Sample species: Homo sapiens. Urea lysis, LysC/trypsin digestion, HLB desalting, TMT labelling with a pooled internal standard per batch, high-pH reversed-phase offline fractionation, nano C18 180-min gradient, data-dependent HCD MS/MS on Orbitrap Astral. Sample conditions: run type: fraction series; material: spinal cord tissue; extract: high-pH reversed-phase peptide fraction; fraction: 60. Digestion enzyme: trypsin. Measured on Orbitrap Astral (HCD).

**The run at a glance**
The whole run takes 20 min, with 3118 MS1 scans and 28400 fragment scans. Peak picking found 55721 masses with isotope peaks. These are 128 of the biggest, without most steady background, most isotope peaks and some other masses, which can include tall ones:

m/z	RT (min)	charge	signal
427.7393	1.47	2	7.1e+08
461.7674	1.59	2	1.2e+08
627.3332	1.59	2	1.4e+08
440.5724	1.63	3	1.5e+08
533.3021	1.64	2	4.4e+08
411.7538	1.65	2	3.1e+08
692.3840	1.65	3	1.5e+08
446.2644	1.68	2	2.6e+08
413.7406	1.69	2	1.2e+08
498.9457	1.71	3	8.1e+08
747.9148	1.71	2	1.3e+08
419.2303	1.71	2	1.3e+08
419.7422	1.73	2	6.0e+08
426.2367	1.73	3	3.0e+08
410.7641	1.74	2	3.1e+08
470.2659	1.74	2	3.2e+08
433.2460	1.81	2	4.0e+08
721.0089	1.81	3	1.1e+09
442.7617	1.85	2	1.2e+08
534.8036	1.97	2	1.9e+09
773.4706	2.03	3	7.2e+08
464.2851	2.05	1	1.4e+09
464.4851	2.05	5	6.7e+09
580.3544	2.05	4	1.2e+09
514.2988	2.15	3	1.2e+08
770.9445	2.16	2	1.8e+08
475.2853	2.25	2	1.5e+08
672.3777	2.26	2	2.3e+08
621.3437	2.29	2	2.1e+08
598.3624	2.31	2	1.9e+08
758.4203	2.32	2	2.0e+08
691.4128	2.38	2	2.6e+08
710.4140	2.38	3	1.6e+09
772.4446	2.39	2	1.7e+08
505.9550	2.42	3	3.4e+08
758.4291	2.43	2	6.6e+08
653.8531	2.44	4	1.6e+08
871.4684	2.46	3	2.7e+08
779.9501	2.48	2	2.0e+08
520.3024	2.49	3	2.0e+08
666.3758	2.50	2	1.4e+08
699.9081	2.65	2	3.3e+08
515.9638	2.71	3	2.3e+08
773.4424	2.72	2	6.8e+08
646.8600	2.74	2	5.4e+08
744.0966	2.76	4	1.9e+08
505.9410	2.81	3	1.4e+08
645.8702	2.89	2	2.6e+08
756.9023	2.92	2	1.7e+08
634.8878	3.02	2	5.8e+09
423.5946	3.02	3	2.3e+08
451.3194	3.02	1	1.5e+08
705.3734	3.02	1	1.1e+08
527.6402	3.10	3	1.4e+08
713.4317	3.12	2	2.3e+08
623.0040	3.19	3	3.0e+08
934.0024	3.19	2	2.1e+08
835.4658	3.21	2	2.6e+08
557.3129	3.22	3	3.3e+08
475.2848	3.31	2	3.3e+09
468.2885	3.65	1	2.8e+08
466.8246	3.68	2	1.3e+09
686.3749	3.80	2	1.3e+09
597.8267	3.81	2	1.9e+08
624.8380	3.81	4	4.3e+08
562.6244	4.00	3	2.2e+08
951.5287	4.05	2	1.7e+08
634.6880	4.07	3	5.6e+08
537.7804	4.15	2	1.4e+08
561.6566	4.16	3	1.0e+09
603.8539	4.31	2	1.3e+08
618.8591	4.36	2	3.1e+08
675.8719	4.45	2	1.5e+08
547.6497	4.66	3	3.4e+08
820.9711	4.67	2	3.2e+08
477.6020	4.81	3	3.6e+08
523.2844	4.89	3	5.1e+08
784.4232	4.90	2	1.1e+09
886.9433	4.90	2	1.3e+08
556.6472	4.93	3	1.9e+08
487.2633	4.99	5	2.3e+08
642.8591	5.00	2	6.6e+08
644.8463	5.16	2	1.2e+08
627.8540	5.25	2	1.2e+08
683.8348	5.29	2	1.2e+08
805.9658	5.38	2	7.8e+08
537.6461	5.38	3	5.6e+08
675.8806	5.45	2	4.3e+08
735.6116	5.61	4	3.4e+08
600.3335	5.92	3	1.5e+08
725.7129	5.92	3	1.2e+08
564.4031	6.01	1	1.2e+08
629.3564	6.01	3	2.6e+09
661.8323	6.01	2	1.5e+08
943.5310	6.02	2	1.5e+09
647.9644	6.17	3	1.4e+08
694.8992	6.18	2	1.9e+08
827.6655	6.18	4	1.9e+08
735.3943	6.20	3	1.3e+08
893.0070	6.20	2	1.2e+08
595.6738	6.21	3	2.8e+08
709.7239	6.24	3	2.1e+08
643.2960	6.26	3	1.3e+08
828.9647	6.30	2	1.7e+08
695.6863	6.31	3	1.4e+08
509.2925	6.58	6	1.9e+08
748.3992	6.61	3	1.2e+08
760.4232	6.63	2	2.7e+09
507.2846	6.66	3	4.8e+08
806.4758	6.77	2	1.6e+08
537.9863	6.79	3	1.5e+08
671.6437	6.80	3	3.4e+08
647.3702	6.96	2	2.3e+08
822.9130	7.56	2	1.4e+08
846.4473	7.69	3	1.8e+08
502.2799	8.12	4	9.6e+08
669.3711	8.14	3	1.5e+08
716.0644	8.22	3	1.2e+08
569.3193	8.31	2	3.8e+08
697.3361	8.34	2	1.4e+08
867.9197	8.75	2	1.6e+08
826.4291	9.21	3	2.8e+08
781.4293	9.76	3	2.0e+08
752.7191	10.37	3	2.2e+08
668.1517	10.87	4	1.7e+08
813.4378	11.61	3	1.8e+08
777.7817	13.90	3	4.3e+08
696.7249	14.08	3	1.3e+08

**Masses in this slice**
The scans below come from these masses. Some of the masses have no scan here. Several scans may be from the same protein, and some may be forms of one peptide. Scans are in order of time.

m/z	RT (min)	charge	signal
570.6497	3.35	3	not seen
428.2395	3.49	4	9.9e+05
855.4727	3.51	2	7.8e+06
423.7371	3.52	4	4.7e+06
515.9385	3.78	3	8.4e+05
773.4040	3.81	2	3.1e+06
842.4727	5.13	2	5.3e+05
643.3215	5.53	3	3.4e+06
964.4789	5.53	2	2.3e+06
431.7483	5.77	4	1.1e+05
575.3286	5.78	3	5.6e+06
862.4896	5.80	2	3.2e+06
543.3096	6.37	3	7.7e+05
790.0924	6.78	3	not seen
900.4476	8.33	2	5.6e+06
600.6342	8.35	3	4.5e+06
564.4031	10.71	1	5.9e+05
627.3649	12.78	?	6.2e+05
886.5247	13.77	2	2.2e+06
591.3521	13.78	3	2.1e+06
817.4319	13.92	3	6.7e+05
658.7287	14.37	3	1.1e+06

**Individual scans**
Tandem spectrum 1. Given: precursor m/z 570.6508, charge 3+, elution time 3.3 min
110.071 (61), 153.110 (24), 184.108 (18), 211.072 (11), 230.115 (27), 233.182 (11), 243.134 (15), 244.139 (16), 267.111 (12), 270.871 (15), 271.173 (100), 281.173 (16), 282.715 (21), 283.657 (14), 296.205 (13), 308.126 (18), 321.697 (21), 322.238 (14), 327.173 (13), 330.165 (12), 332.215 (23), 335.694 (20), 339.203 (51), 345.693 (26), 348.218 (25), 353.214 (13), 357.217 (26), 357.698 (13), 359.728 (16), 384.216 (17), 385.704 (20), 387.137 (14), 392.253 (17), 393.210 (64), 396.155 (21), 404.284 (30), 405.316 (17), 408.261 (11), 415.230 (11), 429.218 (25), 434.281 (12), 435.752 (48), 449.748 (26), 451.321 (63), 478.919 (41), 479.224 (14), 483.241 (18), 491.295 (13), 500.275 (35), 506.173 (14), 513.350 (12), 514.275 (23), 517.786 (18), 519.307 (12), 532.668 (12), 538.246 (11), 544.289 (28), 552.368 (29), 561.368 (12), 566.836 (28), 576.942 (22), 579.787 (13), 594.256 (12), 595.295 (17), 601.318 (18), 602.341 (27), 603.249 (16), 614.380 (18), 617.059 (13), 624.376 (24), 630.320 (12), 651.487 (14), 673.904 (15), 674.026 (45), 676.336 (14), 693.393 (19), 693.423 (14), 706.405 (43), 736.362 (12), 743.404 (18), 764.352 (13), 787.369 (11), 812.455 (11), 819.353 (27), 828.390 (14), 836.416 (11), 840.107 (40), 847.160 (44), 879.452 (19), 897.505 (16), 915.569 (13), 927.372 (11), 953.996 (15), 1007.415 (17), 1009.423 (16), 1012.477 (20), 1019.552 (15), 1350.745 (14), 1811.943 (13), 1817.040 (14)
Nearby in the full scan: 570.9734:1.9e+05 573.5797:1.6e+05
Peak assignments:
| m/z | ion |
|---|---|
| 271.173 | b2++ |
| 393.210 | b4++ |
| 451.321 | y1+ |
| 110.071 | H immonium |
| 404.284 | b1+ |
| 552.368 | y2+ |
| 449.748 | b5++ |
| 514.275 | b6++ |
| 335.694 | b3++ |
| 579.787 | b7++ |
| 630.320 | b8++ |
| 513.350 | a2+ |
| 812.455 | y4+ |
Call: [+304.2071]-VHEDIEMTK[+304.2071]
Probability correct: 0.99
Other possibilities: n/a
Protein: Excitatory amino acid transporter 2 (SLC1A2, P43004)

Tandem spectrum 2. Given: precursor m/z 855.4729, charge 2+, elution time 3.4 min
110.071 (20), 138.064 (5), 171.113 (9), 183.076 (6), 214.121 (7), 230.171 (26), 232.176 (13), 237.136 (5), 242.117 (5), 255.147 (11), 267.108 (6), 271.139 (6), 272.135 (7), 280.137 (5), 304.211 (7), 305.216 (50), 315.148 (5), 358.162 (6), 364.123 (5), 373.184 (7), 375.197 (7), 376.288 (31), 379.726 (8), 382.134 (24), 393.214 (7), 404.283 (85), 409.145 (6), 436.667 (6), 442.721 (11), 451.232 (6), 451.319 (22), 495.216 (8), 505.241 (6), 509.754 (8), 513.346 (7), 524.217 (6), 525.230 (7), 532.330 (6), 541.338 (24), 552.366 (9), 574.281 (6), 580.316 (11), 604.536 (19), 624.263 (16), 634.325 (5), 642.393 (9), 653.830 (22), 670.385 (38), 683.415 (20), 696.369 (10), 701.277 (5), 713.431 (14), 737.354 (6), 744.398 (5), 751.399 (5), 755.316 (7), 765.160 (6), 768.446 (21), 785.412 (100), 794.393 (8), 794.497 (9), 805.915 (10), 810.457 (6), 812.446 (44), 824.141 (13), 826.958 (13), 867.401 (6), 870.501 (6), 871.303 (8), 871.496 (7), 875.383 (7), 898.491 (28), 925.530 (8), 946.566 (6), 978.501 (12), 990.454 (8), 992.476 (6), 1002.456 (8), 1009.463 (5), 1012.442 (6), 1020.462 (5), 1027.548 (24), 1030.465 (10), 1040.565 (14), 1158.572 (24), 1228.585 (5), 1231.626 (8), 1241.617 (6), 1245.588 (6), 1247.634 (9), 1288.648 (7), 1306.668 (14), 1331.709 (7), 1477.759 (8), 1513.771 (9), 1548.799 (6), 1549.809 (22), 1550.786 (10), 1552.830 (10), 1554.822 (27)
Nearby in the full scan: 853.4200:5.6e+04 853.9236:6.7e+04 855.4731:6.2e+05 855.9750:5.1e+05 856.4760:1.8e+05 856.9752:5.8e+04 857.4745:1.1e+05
The same neutral mass as scan 1, in a different charge state and at about the same time. Shared peaks include that scan's b1+, b4++, y1+, y2+ and y4+.
Peak assignments:
| m/z | ion |
|---|---|
| 785.412 | b4+ |
| 404.283 | b1+ |
| 305.216 | whole tag |
| 812.446 | y4+ |
| 670.385 | b3+ |
| 376.288 | a1+ |
| 898.491 | b5+ |
| 1027.548 | b6+ |
| 382.134 | int HED |
| 541.338 | b2+ |
| 1158.572 | b7+ |
| 451.319 | y1+ |
| 653.830 | y8++ |
| 683.415 | y3+ |
| 110.071 | H immonium |
| 1306.668 | y8+ |
| 1040.565 | y6+ |
| 552.366 | y2+ |
| 642.393 | a3+ |
| 495.216 | int HEDI |
| 925.530 | y5+ |
| 513.346 | a2+ |
| 393.214 | b4++ |
| 1288.648 | y8-H2O+ |
| 358.162 | int EDI |
| 870.501 | a5+ |
| 1241.617 | b8-H2O+ |
| 267.108 | int HE |
| 364.123 | int HED-H2O |
Call: [+304.2071]-VHEDIEMTK[+304.2071]
Probability correct: 0.99
Other possibilities: n/a
Protein: Excitatory amino acid transporter 2 (SLC1A2, P43004)

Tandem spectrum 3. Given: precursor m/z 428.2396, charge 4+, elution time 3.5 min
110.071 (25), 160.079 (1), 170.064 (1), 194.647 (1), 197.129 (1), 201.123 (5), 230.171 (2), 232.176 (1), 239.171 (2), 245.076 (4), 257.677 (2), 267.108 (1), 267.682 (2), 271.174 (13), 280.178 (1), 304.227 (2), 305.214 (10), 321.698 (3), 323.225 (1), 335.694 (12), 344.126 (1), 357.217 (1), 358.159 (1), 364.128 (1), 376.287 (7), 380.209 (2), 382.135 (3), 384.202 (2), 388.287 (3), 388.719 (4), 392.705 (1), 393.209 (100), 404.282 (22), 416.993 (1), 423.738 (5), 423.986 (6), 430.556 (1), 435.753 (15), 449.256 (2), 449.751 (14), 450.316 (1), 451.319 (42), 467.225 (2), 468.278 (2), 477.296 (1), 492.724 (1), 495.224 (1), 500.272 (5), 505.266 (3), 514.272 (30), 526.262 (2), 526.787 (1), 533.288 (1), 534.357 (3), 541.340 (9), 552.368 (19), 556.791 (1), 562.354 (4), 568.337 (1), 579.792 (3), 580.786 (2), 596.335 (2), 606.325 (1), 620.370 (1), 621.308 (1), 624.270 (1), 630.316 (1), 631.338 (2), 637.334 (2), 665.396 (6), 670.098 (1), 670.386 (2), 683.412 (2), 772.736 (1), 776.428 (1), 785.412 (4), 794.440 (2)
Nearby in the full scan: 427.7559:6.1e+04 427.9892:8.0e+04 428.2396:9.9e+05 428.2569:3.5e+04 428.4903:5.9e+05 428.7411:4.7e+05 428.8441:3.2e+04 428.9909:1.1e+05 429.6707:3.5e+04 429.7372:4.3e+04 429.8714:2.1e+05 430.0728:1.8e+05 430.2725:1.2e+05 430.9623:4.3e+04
The same neutral mass as scan 1, in a different charge state and at about the same time. Shared peaks include that scan's b3++, b4++, b5++, b6++, b7++, b8++, y1+ and y2+.
Peak assignments:
| m/z | ion |
|---|---|
| 393.209 | b4++ |
| 451.319 | y1+ |
| 514.272 | b6++ |
| 110.071 | H immonium |
| 404.282 | b1+ |
| 552.368 | y2+ |
| 449.751 | b5++ |
| 271.174 | b2++ |
| 335.694 | b3++ |
| 305.214 | whole tag |
| 541.340 | b2+ |
| 376.287 | a1+ |
| 423.986 | prec-NH3++++ |
| 665.396 | y3-H2O+ |
| 423.738 | prec-H2O++++ |
| 245.076 | int ED |
| 785.412 | b4+ |
| 505.266 | b6-H2O++ |
| 579.792 | b7++ |
| 382.135 | int HED |
| 534.357 | y2-H2O+ |
| 794.440 | y4-H2O+ |
| 384.202 | b4-H2O++ |
| 267.682 | y2-H2O++ |
| 670.386 | b3+ |
| 683.412 | y3+ |
| 267.108 | int HE |
| 621.308 | b8-H2O++ |
| 630.316 | b8++ |
| 358.159 | int EDI |
Call: [+304.2071]-VHEDIEMTK[+304.2071]
Probability correct: 0.99
Other possibilities: n/a
Protein: Excitatory amino acid transporter 2 (SLC1A2, P43004)

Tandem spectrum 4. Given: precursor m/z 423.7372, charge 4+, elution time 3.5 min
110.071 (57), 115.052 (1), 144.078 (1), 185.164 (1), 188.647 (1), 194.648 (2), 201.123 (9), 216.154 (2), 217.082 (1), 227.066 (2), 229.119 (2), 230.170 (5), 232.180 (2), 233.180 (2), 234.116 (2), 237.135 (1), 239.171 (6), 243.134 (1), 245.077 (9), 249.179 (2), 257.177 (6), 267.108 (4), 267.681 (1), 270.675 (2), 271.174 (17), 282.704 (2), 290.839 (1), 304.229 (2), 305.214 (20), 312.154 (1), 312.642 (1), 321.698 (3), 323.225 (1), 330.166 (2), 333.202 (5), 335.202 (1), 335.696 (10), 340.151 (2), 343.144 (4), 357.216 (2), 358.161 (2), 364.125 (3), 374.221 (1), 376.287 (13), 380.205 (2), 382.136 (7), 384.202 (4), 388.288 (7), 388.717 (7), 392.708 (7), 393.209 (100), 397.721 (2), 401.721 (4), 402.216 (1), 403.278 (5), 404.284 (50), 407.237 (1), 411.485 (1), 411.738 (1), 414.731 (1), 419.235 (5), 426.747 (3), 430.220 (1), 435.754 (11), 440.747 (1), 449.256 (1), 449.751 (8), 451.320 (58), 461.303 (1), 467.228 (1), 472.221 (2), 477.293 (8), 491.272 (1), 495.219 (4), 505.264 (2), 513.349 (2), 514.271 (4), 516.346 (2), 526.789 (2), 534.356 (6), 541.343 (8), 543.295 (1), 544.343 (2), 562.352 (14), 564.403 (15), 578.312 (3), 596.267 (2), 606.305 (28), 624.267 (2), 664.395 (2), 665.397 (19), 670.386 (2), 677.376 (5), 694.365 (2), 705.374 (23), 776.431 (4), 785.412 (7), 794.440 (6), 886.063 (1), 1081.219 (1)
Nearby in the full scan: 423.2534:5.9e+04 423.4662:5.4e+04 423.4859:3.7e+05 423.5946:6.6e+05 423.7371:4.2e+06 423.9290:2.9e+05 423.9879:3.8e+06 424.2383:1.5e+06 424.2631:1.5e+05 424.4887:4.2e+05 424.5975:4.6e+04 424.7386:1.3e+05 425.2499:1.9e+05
Against scan 3, this peptide measures about 18.01 Da lighter. Shared peaks include scan 3's b2++, b3+, b3++, b4+, b4++, b5++, b6++ and y1+. Moved by the same mass: scan 3's y2+ to 534.356, y3+ to 665.397.
Peak assignments:
| m/z | ion |
|---|---|
| 393.209 | b4++ |
| 451.320 | y1+ |
| 110.071 | H immonium |
| 404.284 | b1+ |
| 305.214 | whole tag |
| 665.397 | y3+ |
| 271.174 | b2++ |
| 376.287 | a1+ |
| 335.696 | b3++ |
| 245.077 | int ED |
| 201.123 | int DI-CO |
| 541.343 | b2+ |
| 449.751 | b5++ |
| 785.412 | b4+ |
| 388.717 | y4-H2O++ |
| 382.136 | int HED |
| 794.440 | y4+ |
| 534.356 | y2+ |
| 333.202 | y3++ |
| 419.235 | prec-H2O++++ |
| 267.108 | int HE |
| 514.271 | b6++ |
| 776.431 | y4-H2O+ |
| 384.202 | b4-H2O++ |
| 495.219 | int HEDI |
| 364.125 | int HED-H2O |
| 227.066 | int ED-H2O |
| 397.721 | y4++ |
| 358.161 | int EDI |
| 513.349 | a2+ |
| 505.264 | b6-H2O++ |
| 229.119 | int DI |
| 670.386 | b3+ |
| 340.151 | int EDI-H2O |
| 516.346 | y2-H2O+ |
| 243.134 | int IE |
| 430.220 | y8+++ |
| 440.747 | b5-H2O++ |
| 267.681 | y2++ |
| 217.082 | int ED-CO |
Call: [+304.2071]-VHEDIEMT[-18.0106]K[+304.2071]
Probability correct: 0.90
Other possibilities: n/a
Protein: Excitatory amino acid transporter 2 (SLC1A2, P43004)

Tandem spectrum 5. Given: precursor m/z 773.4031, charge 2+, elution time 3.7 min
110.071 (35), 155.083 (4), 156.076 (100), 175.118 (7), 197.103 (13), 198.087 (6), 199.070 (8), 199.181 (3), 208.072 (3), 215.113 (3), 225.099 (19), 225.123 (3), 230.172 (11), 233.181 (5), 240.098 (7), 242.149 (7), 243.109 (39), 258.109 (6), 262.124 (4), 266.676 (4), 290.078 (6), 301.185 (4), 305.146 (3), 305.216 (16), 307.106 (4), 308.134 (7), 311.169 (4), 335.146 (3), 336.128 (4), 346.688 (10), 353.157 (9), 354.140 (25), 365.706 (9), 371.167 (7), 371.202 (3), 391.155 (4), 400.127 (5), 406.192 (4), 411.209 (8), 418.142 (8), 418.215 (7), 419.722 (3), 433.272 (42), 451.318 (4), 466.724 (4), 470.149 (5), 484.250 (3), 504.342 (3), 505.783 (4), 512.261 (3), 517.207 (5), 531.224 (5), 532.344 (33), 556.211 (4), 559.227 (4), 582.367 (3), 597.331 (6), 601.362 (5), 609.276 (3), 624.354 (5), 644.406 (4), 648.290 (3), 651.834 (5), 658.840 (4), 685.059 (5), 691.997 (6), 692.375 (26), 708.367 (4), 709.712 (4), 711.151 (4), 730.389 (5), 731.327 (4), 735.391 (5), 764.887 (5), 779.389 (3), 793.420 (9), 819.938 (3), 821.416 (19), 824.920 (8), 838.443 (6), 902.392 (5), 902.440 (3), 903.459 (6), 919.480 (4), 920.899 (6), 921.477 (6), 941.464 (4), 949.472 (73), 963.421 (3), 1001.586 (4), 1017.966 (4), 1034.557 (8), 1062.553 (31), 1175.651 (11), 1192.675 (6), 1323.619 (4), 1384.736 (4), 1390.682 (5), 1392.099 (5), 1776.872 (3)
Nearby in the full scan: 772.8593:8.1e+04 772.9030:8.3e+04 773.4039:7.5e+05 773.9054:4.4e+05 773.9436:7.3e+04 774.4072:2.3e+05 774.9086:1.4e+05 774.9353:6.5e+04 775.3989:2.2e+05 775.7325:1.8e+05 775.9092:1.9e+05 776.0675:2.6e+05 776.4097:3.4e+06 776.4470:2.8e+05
Peak assignments:
| m/z | ion |
|---|---|
| 156.076 | y1+ |
| 949.472 | b5+ |
| 433.272 | b1+ |
| 243.109 | y2+ |
| 110.071 | H immonium |
| 532.344 | b2+ |
| 1062.553 | b6+ |
| 692.375 | b3+ |
| 354.140 | y3-NH3+ |
| 821.416 | b4+ |
| 225.099 | y2-H2O+ |
| 305.216 | whole tag |
| 1175.651 | b7+ |
| 353.157 | y3-H2O+ |
| 793.420 | a4+ |
| 418.142 | int C[+57.0215]EQ |
| 1034.557 | a6+ |
| 242.149 | int QL |
| 240.098 | int EQ-H2O |
| 371.167 | y3+ |
| 597.331 | y5+ |
| 290.078 | int C[+57.0215]E |
| 258.109 | int EQ |
| 921.477 | a5+ |
| 531.224 | int C[+57.0215]EQL |
| 517.207 | int VC[+57.0215]EQ |
| 764.887 | prec-NH3++ |
| 400.127 | int C[+57.0215]EQ-H2O |
| 708.367 | y6-NH3+ |
| 484.250 | y4+ |
| 504.342 | a2+ |
Call: [+304.2071]-QVC[+57.0215]EQLIQSH
Probability correct: 0.99
Other possibilities: n/a
Protein: Collagen alpha-1(XIV) chain (COL14A1, Q05707)

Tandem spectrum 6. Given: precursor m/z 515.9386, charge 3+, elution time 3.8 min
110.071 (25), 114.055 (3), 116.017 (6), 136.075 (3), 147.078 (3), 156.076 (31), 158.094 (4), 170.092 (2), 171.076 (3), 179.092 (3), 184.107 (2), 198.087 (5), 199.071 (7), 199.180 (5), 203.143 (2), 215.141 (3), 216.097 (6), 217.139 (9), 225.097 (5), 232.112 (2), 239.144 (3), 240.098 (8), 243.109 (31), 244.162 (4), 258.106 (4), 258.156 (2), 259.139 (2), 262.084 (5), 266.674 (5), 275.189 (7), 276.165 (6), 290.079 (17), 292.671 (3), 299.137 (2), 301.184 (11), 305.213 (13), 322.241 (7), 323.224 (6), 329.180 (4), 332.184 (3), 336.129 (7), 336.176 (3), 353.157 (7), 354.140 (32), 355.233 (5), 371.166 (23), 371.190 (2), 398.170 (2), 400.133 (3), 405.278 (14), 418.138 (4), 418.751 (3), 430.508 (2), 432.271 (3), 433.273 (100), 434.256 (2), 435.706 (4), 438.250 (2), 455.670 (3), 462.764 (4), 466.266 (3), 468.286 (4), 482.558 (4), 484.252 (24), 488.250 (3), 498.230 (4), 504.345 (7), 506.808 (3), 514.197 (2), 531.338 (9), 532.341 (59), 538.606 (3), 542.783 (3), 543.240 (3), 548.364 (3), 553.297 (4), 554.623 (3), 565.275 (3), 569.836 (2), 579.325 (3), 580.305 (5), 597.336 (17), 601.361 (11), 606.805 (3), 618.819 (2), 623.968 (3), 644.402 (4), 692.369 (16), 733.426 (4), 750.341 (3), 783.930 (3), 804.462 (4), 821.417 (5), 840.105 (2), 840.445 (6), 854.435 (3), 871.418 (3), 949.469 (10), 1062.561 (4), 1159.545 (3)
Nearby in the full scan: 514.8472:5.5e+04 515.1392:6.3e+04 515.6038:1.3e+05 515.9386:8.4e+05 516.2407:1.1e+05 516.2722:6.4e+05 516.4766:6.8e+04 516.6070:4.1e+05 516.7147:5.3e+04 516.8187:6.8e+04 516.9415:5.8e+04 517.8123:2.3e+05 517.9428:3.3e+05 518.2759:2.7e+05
Same neutral mass as scan 5, at another charge and at about the same time. Shared peaks include scan 5's b4+, b5+, b6+, y1+, y2+, y3+, y4+ and y5+.
Peak assignments:
| m/z | ion |
|---|---|
| 433.273 | b1+ |
| 532.341 | b2+ |
| 354.140 | y3-NH3+ |
| 243.109 | y2+ |
| 156.076 | y1+ |
| 110.071 | H immonium |
| 484.252 | y4+ |
| 371.166 | y3+ |
| 290.079 | int C[+57.0215]E |
| 597.336 | y5+ |
| 692.369 | b3+ |
| 405.278 | a1+ |
| 305.213 | whole tag |
| 949.469 | b5+ |
| 240.098 | int EQ-H2O |
| 353.157 | y3-H2O+ |
| 504.345 | a2+ |
| 216.097 | int QS |
| 821.417 | b4+ |
| 225.097 | y2-H2O+ |
| 198.087 | int QS-H2O |
| 262.084 | int C[+57.0215]E-CO |
| 580.305 | y5-NH3+ |
| 355.233 | int QLI |
| 258.106 | int EQ |
| 1062.561 | b6+ |
| 329.180 | int IQS |
| 418.138 | int C[+57.0215]EQ |
| 579.325 | y5-H2O+ |
| 854.435 | y7+ |
| 371.190 | int EQL |
Call: [+304.2071]-QVC[+57.0215]EQLIQSH
Probability correct: 0.99
Other possibilities: n/a
Protein: Collagen alpha-1(XIV) chain (COL14A1, Q05707)

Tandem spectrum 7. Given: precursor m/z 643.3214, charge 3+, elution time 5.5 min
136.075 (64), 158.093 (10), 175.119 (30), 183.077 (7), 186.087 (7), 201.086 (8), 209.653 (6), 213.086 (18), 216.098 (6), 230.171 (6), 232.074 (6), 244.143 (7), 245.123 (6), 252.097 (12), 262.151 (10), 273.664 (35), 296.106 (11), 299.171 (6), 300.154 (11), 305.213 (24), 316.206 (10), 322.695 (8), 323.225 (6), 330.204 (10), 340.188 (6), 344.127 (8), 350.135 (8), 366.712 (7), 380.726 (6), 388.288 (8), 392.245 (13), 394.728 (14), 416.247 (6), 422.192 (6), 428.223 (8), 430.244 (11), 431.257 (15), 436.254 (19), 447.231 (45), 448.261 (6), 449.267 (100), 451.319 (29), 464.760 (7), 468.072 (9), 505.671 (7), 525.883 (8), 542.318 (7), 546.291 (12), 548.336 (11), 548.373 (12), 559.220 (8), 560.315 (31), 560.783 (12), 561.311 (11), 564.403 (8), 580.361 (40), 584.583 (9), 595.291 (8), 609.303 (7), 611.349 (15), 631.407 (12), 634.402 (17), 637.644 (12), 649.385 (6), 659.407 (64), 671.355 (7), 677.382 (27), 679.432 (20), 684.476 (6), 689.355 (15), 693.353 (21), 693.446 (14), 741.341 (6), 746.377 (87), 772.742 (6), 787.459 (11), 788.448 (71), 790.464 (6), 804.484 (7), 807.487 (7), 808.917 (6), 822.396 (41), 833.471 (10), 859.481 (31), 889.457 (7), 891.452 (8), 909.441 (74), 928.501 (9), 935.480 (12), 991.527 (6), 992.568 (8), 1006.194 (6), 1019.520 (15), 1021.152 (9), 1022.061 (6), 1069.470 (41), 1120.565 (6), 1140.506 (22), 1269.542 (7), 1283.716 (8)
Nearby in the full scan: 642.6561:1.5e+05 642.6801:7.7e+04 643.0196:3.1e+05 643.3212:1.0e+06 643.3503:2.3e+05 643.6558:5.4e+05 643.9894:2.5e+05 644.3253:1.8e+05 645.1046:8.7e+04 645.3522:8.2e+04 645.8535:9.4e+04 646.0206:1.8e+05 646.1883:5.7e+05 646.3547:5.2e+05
Peak assignments:
| m/z | ion |
|---|---|
| 449.267 | b2+ |
| 746.377 | y7+ |
| 909.441 | y8+ |
| 788.448 | b5+ |
| 659.407 | b4+ |
| 136.075 | Y immonium |
| 447.231 | y4+ |
| 1069.470 | y9+ |
| 560.315 | y5+ |
| 859.481 | b6+ |
| 175.119 | y1+ |
| 305.213 | whole tag |
| 1140.506 | y10+ |
| 431.257 | b2-H2O+ |
| 689.355 | y6+ |
| 1019.520 | b7+ |
| 392.245 | b1+ |
| 631.407 | a4+ |
| 637.644 | prec-NH3+++ |
| 300.154 | int GEL |
| 158.093 | y1-NH3+ |
| 262.151 | y2+ |
| 201.086 | int EA |
| 350.135 | int YGE |
| 1269.542 | y11+ |
| 183.077 | int EA-H2O |
| 186.087 | int GQ |
| 244.143 | y2-H2O+ |
| 299.171 | int LGQ |
| 245.123 | y2-NH3+ |
| 340.188 | int PLE |
| 232.074 | int AC[+57.0215] |
| 216.098 | int QS |
Call: [+304.2071]-SGPLEAC[+57.0215]YGELGQSR
Probability correct: 0.99
Other possibilities: n/a
Protein: Myotubularin-related protein 10 (MTMR10, Q9NXD2)

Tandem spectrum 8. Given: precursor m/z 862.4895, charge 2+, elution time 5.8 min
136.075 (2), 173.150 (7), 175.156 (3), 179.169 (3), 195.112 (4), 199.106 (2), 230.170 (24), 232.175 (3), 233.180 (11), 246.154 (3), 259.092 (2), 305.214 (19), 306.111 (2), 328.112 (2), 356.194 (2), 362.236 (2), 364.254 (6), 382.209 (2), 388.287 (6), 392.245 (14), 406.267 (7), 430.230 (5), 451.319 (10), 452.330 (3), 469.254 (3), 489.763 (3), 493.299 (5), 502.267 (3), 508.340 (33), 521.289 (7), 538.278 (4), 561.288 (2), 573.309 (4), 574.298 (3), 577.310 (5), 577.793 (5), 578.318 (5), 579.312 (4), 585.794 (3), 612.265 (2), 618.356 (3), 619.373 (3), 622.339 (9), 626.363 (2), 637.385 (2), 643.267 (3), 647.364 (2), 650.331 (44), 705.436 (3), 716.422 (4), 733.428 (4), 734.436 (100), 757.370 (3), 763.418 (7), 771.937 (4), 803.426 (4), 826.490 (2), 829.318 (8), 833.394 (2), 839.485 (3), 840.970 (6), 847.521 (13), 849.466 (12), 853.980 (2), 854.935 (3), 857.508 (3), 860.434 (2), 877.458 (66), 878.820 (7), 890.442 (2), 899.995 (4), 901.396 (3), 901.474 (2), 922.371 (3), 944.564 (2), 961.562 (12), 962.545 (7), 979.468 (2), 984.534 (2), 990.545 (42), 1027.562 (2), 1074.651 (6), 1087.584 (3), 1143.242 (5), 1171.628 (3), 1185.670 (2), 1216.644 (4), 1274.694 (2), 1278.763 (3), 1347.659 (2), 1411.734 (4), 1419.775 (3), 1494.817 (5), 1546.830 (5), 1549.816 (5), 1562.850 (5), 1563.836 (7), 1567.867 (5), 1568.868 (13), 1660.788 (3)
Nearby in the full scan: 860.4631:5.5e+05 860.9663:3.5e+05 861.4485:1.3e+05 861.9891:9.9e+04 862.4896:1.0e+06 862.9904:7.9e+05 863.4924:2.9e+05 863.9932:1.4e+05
Peak assignments:
| m/z | ion |
|---|---|
| 734.436 | y4+ |
| 877.458 | b5+ |
| 650.331 | b3+ |
| 990.545 | b6+ |
| 508.340 | y2+ |
| 305.214 | whole tag |
| 392.245 | b1+ |
| 847.521 | y5+ |
| 961.562 | y6+ |
| 849.466 | a5+ |
| 451.319 | y1+ |
| 622.339 | a3+ |
| 962.545 | a6+ |
| 521.289 | b2+ |
| 763.418 | b4+ |
| 1074.651 | y7+ |
| 364.254 | a1+ |
| 493.299 | a2+ |
| 716.422 | y4-H2O+ |
| 1216.644 | b8+ |
| 619.373 | y3-H2O+ |
| 1087.584 | b7+ |
| 259.092 | int EE |
| 1185.670 | y8-H2O+ |
| 637.385 | y3+ |
| 853.980 | prec-NH3++ |
| 860.434 | b5-NH3+ |
Call: [+304.2071]-SEELNLPEGK[+304.2071]
Probability correct: 0.99
Other possibilities: n/a
Protein: Unconventional myosin-XVIIIa (MYO18A, Q92614)

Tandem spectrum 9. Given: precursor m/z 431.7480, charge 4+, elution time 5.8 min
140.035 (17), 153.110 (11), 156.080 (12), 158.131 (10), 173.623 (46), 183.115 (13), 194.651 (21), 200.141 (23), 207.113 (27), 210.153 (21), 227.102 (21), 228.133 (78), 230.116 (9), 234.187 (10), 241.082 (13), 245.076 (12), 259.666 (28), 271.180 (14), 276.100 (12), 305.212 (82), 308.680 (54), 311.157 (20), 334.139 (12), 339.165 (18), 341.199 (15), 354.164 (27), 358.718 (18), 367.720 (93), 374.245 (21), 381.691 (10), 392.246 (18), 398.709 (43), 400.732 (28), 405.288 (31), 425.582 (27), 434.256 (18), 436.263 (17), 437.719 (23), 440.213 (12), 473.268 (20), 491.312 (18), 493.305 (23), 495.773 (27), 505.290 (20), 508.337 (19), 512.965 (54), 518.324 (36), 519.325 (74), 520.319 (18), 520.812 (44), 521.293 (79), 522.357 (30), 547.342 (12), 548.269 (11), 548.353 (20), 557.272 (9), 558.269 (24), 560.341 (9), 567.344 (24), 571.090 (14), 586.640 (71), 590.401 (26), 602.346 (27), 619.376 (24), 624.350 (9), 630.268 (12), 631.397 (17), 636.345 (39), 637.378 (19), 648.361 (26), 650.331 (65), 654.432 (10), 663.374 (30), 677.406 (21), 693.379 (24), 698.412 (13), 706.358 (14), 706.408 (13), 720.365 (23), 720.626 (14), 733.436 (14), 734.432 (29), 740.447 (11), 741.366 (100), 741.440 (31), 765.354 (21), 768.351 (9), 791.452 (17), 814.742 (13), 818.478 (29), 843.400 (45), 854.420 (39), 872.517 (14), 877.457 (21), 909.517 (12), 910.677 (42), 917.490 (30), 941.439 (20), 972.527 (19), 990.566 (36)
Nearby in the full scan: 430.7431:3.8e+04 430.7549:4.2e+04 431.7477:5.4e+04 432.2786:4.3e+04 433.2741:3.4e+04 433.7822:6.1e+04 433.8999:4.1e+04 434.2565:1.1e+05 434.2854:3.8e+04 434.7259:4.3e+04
Same neutral mass as scan 8, in a different charge state and at about the same time. Recurring here: scan 8's b1+, b2+, b3+, b5+, y2+, y3+ and y4+.
Peak assignments:
| m/z | ion |
|---|---|
| 367.720 | y4++ |
| 305.212 | whole tag |
| 521.293 | b2+ |
| 650.331 | b3+ |
| 734.432 | y4+ |
| 602.346 | y8++ |
| 619.376 | y3-H2O+ |
| 877.457 | b5+ |
| 508.337 | y2+ |
| 972.527 | b6-H2O+ |
| 637.378 | y3+ |
| 358.718 | y4-H2O++ |
| 392.246 | b1+ |
| 491.312 | y2-NH3+ |
Call: [+304.2071]-SEELNLPEGK[+304.2071]
Probability correct: 0.99
Other possibilities: n/a
Protein: Unconventional myosin-XVIIIa (MYO18A, Q92614)

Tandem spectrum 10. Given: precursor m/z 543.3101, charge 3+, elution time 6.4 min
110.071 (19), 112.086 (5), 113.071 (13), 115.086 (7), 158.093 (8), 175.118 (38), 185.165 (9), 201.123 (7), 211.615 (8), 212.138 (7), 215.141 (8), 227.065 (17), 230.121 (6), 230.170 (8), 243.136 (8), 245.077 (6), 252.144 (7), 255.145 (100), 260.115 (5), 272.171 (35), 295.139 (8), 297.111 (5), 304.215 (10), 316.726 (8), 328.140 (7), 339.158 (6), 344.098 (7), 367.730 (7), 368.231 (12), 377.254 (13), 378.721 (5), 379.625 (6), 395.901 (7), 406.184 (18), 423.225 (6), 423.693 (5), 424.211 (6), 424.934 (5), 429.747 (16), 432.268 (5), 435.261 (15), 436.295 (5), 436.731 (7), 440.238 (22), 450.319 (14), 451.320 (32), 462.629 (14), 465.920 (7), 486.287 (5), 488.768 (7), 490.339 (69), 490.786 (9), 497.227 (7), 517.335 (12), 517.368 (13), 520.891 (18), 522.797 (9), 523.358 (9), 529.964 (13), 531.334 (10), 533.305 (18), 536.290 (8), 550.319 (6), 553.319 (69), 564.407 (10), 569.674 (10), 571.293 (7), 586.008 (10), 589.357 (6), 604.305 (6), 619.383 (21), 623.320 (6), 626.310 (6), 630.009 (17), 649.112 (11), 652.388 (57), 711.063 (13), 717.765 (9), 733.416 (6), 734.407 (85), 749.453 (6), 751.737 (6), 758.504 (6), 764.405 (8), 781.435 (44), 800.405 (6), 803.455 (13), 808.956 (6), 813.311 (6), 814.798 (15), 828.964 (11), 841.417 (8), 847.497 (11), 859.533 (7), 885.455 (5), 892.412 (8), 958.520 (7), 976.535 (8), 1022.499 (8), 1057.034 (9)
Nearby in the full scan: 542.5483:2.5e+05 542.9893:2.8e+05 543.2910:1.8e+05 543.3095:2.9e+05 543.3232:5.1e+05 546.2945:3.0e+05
Peak assignments: no assignments
Call: no reliable match

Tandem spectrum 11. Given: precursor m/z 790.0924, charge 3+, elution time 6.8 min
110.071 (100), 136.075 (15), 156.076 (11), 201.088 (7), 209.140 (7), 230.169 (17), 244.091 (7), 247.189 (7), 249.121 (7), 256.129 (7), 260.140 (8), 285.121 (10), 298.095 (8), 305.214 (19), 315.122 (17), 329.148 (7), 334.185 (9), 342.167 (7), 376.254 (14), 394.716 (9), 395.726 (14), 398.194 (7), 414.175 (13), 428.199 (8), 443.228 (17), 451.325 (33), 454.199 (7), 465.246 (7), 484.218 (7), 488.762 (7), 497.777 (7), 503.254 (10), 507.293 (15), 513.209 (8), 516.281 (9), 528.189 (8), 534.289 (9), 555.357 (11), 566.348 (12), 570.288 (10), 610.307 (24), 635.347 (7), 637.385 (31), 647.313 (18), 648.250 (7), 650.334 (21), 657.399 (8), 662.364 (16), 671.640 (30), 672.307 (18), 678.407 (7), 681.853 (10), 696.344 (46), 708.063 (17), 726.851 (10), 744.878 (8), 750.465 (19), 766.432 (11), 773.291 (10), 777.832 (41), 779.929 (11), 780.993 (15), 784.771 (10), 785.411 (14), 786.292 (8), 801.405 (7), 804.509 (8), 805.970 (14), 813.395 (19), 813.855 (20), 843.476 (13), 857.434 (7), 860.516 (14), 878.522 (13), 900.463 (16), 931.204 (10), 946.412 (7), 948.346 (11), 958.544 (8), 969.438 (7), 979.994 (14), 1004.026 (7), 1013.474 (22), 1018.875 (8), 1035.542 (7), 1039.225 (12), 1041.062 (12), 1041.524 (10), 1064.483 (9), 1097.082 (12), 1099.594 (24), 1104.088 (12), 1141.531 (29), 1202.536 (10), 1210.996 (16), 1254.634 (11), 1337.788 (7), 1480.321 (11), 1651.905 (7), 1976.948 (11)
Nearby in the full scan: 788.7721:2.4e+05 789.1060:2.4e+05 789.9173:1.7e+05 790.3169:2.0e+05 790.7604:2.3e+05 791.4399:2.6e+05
Peak assignments:
| m/z | ion |
|---|---|
| 110.071 | H immonium |
| 696.344 | b9++ |
| 451.325 | y1+ |
| 637.385 | y3+ |
| 1141.531 | b7+ |
| 1013.474 | b6+ |
| 650.334 | b3+ |
| 813.395 | b4+ |
| 305.214 | whole tag |
| 750.465 | y4+ |
| 136.075 | Y immonium |
| 860.516 | y5-H2O+ |
| 979.994 | y14-H2O++ |
| 878.522 | y5+ |
| 566.348 | y2+ |
| 1254.634 | b8+ |
| 678.407 | y9++ |
| 857.434 | b12-H2O++ |
| 1337.788 | y9-H2O+ |
| 329.148 | int AEQ |
| 801.405 | b11-NH3++ |
Call: [+304.2071]-SEEYAEQLHVQLADK[+304.2071]
Probability correct: 0.99
Other possibilities: n/a
Protein: Outer dense fiber protein 2 (ODF2, Q5BJF6)

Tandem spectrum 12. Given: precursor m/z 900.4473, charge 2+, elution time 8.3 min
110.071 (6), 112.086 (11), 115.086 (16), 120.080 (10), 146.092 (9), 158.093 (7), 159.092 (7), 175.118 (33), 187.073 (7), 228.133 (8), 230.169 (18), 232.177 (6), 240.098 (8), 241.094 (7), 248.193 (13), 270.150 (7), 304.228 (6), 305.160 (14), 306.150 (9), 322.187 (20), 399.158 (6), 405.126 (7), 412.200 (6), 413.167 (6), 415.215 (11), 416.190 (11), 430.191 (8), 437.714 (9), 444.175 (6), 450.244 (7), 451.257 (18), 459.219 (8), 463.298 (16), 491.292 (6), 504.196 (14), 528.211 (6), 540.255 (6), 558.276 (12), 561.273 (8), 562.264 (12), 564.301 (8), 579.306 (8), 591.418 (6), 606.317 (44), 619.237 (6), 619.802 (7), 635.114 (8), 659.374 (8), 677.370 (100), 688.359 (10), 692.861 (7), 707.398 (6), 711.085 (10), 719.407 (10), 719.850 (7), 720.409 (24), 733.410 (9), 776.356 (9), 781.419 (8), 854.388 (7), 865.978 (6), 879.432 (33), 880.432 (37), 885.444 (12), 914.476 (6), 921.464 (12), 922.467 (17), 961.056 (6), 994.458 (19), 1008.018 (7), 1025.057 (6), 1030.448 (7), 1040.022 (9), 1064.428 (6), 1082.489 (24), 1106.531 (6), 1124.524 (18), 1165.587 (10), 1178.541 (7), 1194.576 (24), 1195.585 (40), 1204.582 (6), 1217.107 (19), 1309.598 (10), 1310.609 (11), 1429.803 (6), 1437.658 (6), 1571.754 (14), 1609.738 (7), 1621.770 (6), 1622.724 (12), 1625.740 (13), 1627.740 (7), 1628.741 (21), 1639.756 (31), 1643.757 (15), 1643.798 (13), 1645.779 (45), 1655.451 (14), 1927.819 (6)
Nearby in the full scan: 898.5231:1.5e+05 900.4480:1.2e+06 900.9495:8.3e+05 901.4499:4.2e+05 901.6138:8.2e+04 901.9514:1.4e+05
Peak assignments:
| m/z | ion |
|---|---|
| 677.370 | y5+ |
| 606.317 | b2+ |
| 880.432 | y7+ isotope |
| 879.432 | y7+ |
| 175.118 | y1+ |
| 1194.576 | y10+ |
| 322.187 | y2+ |
| 994.458 | y8+ |
| 463.298 | a1+ |
| 305.160 | y2-NH3+ |
| 921.464 | b5+ |
| 112.086 | R-NH3 immonium |
| 1310.609 | y11+ isotope |
| 120.080 | F immonium |
| 1309.598 | y11+ |
| 719.407 | b3+ |
| 561.273 | y4-NH3+ |
| 430.191 | int SDVQ |
| 158.093 | y1-NH3+ |
| 450.244 | y3+ |
| 405.126 | int SDSD |
| 159.092 | W immonium |
| 491.292 | b1+ |
| 1204.582 | b8-H2O+ |
Call: [+304.2071]-WDISDSDVQQFR
Probability correct: 0.99
Other possibilities: n/a
Protein: Collagen alpha-1(XIV) chain (COL14A1, Q05707)

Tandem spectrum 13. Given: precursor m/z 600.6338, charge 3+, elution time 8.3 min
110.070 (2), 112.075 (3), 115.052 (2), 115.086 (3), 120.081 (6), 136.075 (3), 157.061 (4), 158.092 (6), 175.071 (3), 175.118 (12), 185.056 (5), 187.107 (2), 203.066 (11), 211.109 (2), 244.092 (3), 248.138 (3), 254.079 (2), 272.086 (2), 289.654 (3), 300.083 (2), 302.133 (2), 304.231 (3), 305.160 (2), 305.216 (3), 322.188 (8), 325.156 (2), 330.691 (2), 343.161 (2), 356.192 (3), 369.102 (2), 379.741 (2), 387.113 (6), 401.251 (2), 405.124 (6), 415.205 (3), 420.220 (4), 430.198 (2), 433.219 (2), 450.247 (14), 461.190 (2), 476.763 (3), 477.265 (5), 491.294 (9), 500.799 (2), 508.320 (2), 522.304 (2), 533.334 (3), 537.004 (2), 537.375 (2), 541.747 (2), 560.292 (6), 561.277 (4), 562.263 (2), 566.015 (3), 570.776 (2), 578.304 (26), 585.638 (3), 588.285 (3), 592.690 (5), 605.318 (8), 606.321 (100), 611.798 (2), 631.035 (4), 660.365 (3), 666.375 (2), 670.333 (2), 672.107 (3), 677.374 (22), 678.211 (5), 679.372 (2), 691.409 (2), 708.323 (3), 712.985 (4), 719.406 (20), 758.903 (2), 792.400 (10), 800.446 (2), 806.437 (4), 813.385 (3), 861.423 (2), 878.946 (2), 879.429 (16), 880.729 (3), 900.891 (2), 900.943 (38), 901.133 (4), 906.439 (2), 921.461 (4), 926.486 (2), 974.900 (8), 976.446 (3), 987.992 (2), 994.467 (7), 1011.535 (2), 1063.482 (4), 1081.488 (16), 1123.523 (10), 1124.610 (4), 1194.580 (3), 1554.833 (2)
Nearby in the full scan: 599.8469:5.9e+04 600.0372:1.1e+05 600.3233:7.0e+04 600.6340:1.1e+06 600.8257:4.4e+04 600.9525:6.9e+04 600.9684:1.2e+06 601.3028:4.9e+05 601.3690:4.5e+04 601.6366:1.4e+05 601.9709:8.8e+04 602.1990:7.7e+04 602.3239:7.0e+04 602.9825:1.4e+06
Same neutral mass as scan 12, in a different charge state and at about the same time. Recurring here: scan 12's b5+, y1+, y2+, y3+, y5+, y7+, y8+ and y10+.
Peak assignments:
| m/z | ion |
|---|---|
| 606.321 | b2+ |
| 578.304 | y4+ |
| 677.374 | y5+ |
| 719.406 | b3+ |
| 879.429 | y7+ |
| 1081.488 | y9+ |
| 450.247 | y3+ |
| 175.118 | y1+ |
| 203.066 | int SD |
| 1123.523 | b7+ |
| 792.400 | y6+ |
| 491.294 | b1+ |
| 322.188 | y2+ |
| 994.467 | y8+ |
| 560.292 | y4-H2O+ |
| 158.092 | y1-NH3+ |
| 120.081 | F immonium |
| 405.124 | int SDSD |
| 185.056 | int SD-H2O |
| 1063.482 | y9-H2O+ |
| 806.437 | b4+ |
| 561.277 | y4-NH3+ |
| 921.461 | b5+ |
| 289.654 | y4++ |
| 175.071 | int SD-CO |
| 305.216 | whole tag |
| 1194.580 | y10+ |
| 976.446 | y8-H2O+ |
| 356.192 | int VQQ |
| 305.160 | y2-NH3+ |
| 861.423 | y7-H2O+ |
| 433.219 | y3-NH3+ |
| 691.409 | a3+ |
| 302.133 | int SDV |
| 343.161 | int DVQ |
Call: [+304.2071]-WDISDSDVQQFR
Probability correct: 0.99
Other possibilities: n/a
Protein: Collagen alpha-1(XIV) chain (COL14A1, Q05707)

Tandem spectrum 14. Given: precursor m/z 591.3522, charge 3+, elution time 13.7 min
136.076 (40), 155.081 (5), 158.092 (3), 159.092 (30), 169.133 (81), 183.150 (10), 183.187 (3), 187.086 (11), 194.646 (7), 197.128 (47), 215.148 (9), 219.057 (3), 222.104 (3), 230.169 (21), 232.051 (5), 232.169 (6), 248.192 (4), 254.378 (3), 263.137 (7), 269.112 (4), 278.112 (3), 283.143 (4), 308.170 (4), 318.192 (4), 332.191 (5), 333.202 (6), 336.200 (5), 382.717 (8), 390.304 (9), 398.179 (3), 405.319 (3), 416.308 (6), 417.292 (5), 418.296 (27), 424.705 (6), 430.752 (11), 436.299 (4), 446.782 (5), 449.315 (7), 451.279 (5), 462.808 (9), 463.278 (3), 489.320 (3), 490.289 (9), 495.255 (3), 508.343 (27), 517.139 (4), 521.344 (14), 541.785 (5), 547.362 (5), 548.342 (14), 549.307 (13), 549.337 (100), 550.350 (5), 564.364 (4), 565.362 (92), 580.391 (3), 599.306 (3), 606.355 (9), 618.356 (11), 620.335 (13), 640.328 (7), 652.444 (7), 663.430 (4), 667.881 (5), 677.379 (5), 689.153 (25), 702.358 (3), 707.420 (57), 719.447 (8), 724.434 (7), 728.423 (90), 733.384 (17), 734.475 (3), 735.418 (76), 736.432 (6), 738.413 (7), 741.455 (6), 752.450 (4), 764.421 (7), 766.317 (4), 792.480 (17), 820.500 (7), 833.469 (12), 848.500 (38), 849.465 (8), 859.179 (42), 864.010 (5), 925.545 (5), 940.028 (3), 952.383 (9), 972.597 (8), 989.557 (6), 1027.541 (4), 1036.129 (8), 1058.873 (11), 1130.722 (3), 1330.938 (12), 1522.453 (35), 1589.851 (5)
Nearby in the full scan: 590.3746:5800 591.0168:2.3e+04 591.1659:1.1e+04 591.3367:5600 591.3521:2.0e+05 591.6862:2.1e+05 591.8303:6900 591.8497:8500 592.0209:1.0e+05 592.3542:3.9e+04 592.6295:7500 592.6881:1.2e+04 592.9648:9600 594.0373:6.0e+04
Peak assignments:
| m/z | ion |
|---|---|
| 549.337 | b2+ |
| 565.362 | y3+ |
| 728.423 | y4+ |
| 169.133 | int PV-CO |
| 735.418 | b3+ |
| 707.420 | a3+ |
| 197.128 | int PV |
| 136.076 | Y immonium |
| 848.500 | b4+ |
| 159.092 | W immonium |
| 508.343 | y2+ |
| 418.296 | b1+ |
| 521.344 | a2+ |
| 390.304 | a1+ |
| 820.500 | a4+ |
| 263.137 | int VY |
| 278.112 | int YGG |
Call: [+304.2071]-LMWIPVYGGK[+304.2071]
Probability correct: 0.99
Other possibilities: n/a
Protein: Collagen alpha-1(XIV) chain (COL14A1, Q05707)

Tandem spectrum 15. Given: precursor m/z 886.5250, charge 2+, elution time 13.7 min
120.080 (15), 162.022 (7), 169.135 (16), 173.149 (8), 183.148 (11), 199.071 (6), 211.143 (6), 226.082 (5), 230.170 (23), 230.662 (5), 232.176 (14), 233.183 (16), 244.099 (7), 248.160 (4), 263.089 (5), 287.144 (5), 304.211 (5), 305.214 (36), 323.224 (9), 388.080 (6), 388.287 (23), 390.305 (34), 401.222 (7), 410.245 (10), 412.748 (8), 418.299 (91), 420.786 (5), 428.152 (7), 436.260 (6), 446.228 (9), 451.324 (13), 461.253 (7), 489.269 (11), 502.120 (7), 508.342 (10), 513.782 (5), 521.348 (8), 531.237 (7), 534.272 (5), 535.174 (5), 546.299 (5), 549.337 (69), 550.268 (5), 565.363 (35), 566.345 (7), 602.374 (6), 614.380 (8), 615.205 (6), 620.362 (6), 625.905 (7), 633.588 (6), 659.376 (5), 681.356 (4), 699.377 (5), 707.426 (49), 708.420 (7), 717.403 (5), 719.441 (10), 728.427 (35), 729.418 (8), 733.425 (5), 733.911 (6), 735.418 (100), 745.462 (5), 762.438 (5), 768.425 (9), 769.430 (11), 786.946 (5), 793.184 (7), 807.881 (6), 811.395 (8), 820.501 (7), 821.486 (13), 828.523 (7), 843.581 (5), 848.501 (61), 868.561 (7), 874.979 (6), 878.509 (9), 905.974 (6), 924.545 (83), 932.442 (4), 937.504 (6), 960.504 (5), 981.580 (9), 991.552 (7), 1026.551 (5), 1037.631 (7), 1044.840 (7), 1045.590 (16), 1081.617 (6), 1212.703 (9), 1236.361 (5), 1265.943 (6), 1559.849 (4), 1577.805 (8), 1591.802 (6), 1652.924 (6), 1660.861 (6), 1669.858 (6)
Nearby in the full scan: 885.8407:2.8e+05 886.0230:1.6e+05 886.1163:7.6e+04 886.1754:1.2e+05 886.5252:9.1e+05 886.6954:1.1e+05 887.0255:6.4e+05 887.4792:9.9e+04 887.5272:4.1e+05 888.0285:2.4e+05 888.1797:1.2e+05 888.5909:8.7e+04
The same neutral mass as scan 14, at another charge and at about the same time. Recurring here: scan 14's b1+, b2+, b3+, b4+, y2+, y3+ and y4+.
Peak assignments:
| m/z | ion |
|---|---|
| 735.418 | b3+ |
| 418.299 | b1+ |
| 924.545 | y6+ |
| 549.337 | b2+ |
| 848.501 | b4+ |
| 707.426 | a3+ |
| 305.214 | whole tag |
| 565.363 | y3+ |
| 728.427 | y4+ |
| 390.305 | a1+ |
| 451.324 | y1+ |
| 183.148 | int IP-CO |
| 508.342 | y2+ |
| 521.348 | a2+ |
| 1037.631 | y7+ |
| 211.143 | int IP |
| 717.403 | b3-H2O+ |
Call: [+304.2071]-LMWIPVYGGK[+304.2071]
Probability correct: 0.99
Other possibilities: n/a
Protein: Collagen alpha-1(XIV) chain (COL14A1, Q05707)

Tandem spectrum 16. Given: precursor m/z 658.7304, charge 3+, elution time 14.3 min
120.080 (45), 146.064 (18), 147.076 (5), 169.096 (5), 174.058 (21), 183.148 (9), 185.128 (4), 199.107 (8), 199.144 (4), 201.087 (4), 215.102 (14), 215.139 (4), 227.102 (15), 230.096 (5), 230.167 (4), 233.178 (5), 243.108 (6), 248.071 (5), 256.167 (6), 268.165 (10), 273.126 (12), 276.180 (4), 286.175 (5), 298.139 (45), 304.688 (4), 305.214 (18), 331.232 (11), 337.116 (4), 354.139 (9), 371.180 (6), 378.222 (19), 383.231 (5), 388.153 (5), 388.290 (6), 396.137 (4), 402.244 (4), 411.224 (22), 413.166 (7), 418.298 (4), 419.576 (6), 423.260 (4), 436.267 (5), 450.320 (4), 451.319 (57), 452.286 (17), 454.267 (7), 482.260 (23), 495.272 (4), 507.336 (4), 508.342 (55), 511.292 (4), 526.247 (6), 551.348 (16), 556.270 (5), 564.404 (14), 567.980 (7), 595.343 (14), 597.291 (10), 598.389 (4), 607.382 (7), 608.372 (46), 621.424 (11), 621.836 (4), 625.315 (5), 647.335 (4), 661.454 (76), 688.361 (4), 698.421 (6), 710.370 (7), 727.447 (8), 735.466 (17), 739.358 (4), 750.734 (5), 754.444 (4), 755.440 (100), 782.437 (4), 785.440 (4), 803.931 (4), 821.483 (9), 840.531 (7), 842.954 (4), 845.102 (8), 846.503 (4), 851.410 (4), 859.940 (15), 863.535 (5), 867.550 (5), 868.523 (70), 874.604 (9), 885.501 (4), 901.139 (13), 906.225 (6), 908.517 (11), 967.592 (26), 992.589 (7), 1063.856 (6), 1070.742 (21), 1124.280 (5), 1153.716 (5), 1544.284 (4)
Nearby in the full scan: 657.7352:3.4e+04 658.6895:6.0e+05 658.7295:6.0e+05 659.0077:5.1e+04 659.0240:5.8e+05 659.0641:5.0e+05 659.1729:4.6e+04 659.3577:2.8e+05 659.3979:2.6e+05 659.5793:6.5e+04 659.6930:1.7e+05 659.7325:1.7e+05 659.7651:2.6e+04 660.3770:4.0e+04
Peak assignments:
| m/z | ion |
|---|---|
| 755.440 | b4+ |
| 661.454 | y3+ |
| 868.523 | b5+ |
| 451.319 | y1+ |
| 608.372 | b3+ |
| 120.080 | F immonium |
| 967.592 | b6+ |
| 305.214 | whole tag |
| 452.286 | b1+ |
| 551.348 | b2+ |
| 564.404 | y2+ |
| 908.517 | y5+ |
| 331.232 | y3++ |
| 268.165 | int VVS-H2O |
| 821.483 | y4+ |
| 727.447 | a4+ |
| 840.531 | a5+ |
| 286.175 | int VVS |
| 248.071 | int SC[+57.0215] |
| 199.144 | int VV |
Call: [+304.2071]-FVGFIVVSC[+57.0215]PLK[+304.2071]
Probability correct: 0.99
Other possibilities: n/a
Protein: Endoplasmic reticulum transmembrane helix translocase (ATP13A1, Q9HD20)

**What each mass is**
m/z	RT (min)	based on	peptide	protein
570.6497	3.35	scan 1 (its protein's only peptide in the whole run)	[+304.2071]-VHEDIEMTK[+304.2071]	SLC1A2 (rests on one peptide)
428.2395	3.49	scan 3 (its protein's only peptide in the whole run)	[+304.2071]-VHEDIEMTK[+304.2071]	SLC1A2 (rests on one peptide)
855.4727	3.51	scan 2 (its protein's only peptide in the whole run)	[+304.2071]-VHEDIEMTK[+304.2071]	SLC1A2 (rests on one peptide)
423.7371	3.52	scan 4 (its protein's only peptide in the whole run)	[+304.2071]-VHEDIEMT[-18.0106]K[+304.2071]	SLC1A2 (rests on one peptide)
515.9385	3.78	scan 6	[+304.2071]-QVC[+57.0215]EQLIQSH	COL14A1
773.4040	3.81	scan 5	[+304.2071]-QVC[+57.0215]EQLIQSH	COL14A1
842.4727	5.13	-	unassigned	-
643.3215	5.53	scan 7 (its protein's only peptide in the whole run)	[+304.2071]-SGPLEAC[+57.0215]YGELGQSR	MTMR10 (rests on one peptide)
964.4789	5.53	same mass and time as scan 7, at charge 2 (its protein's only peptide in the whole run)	[+304.2071]-SGPLEAC[+57.0215]YGELGQSR	MTMR10 (rests on one peptide)
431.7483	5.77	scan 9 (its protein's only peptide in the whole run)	[+304.2071]-SEELNLPEGK[+304.2071]	MYO18A (rests on one peptide)
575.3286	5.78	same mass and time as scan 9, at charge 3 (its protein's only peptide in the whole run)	[+304.2071]-SEELNLPEGK[+304.2071]	MYO18A (rests on one peptide)
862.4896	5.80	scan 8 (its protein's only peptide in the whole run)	[+304.2071]-SEELNLPEGK[+304.2071]	MYO18A (rests on one peptide)
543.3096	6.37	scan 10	unassigned	-
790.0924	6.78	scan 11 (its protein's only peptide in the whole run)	[+304.2071]-SEEYAEQLHVQLADK[+304.2071]	ODF2 (rests on one peptide)
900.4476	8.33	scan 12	[+304.2071]-WDISDSDVQQFR	COL14A1
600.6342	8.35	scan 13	[+304.2071]-WDISDSDVQQFR	COL14A1
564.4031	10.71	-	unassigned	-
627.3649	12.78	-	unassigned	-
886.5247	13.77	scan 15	[+304.2071]-LMWIPVYGGK[+304.2071]	COL14A1
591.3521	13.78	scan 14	[+304.2071]-LMWIPVYGGK[+304.2071]	COL14A1
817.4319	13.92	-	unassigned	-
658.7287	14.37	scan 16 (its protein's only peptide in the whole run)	[+304.2071]-FVGFIVVSC[+57.0215]PLK[+304.2071]	ATP13A1 (rests on one peptide)

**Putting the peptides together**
- Scans 5, 6, 12, 13, 14 and 15: 3 peptides of Collagen alpha-1(XIV) chain (COL14A1, Q05707). These scans cover residues 656-665, 755-766 and 1622-1631 of its 1796 residues.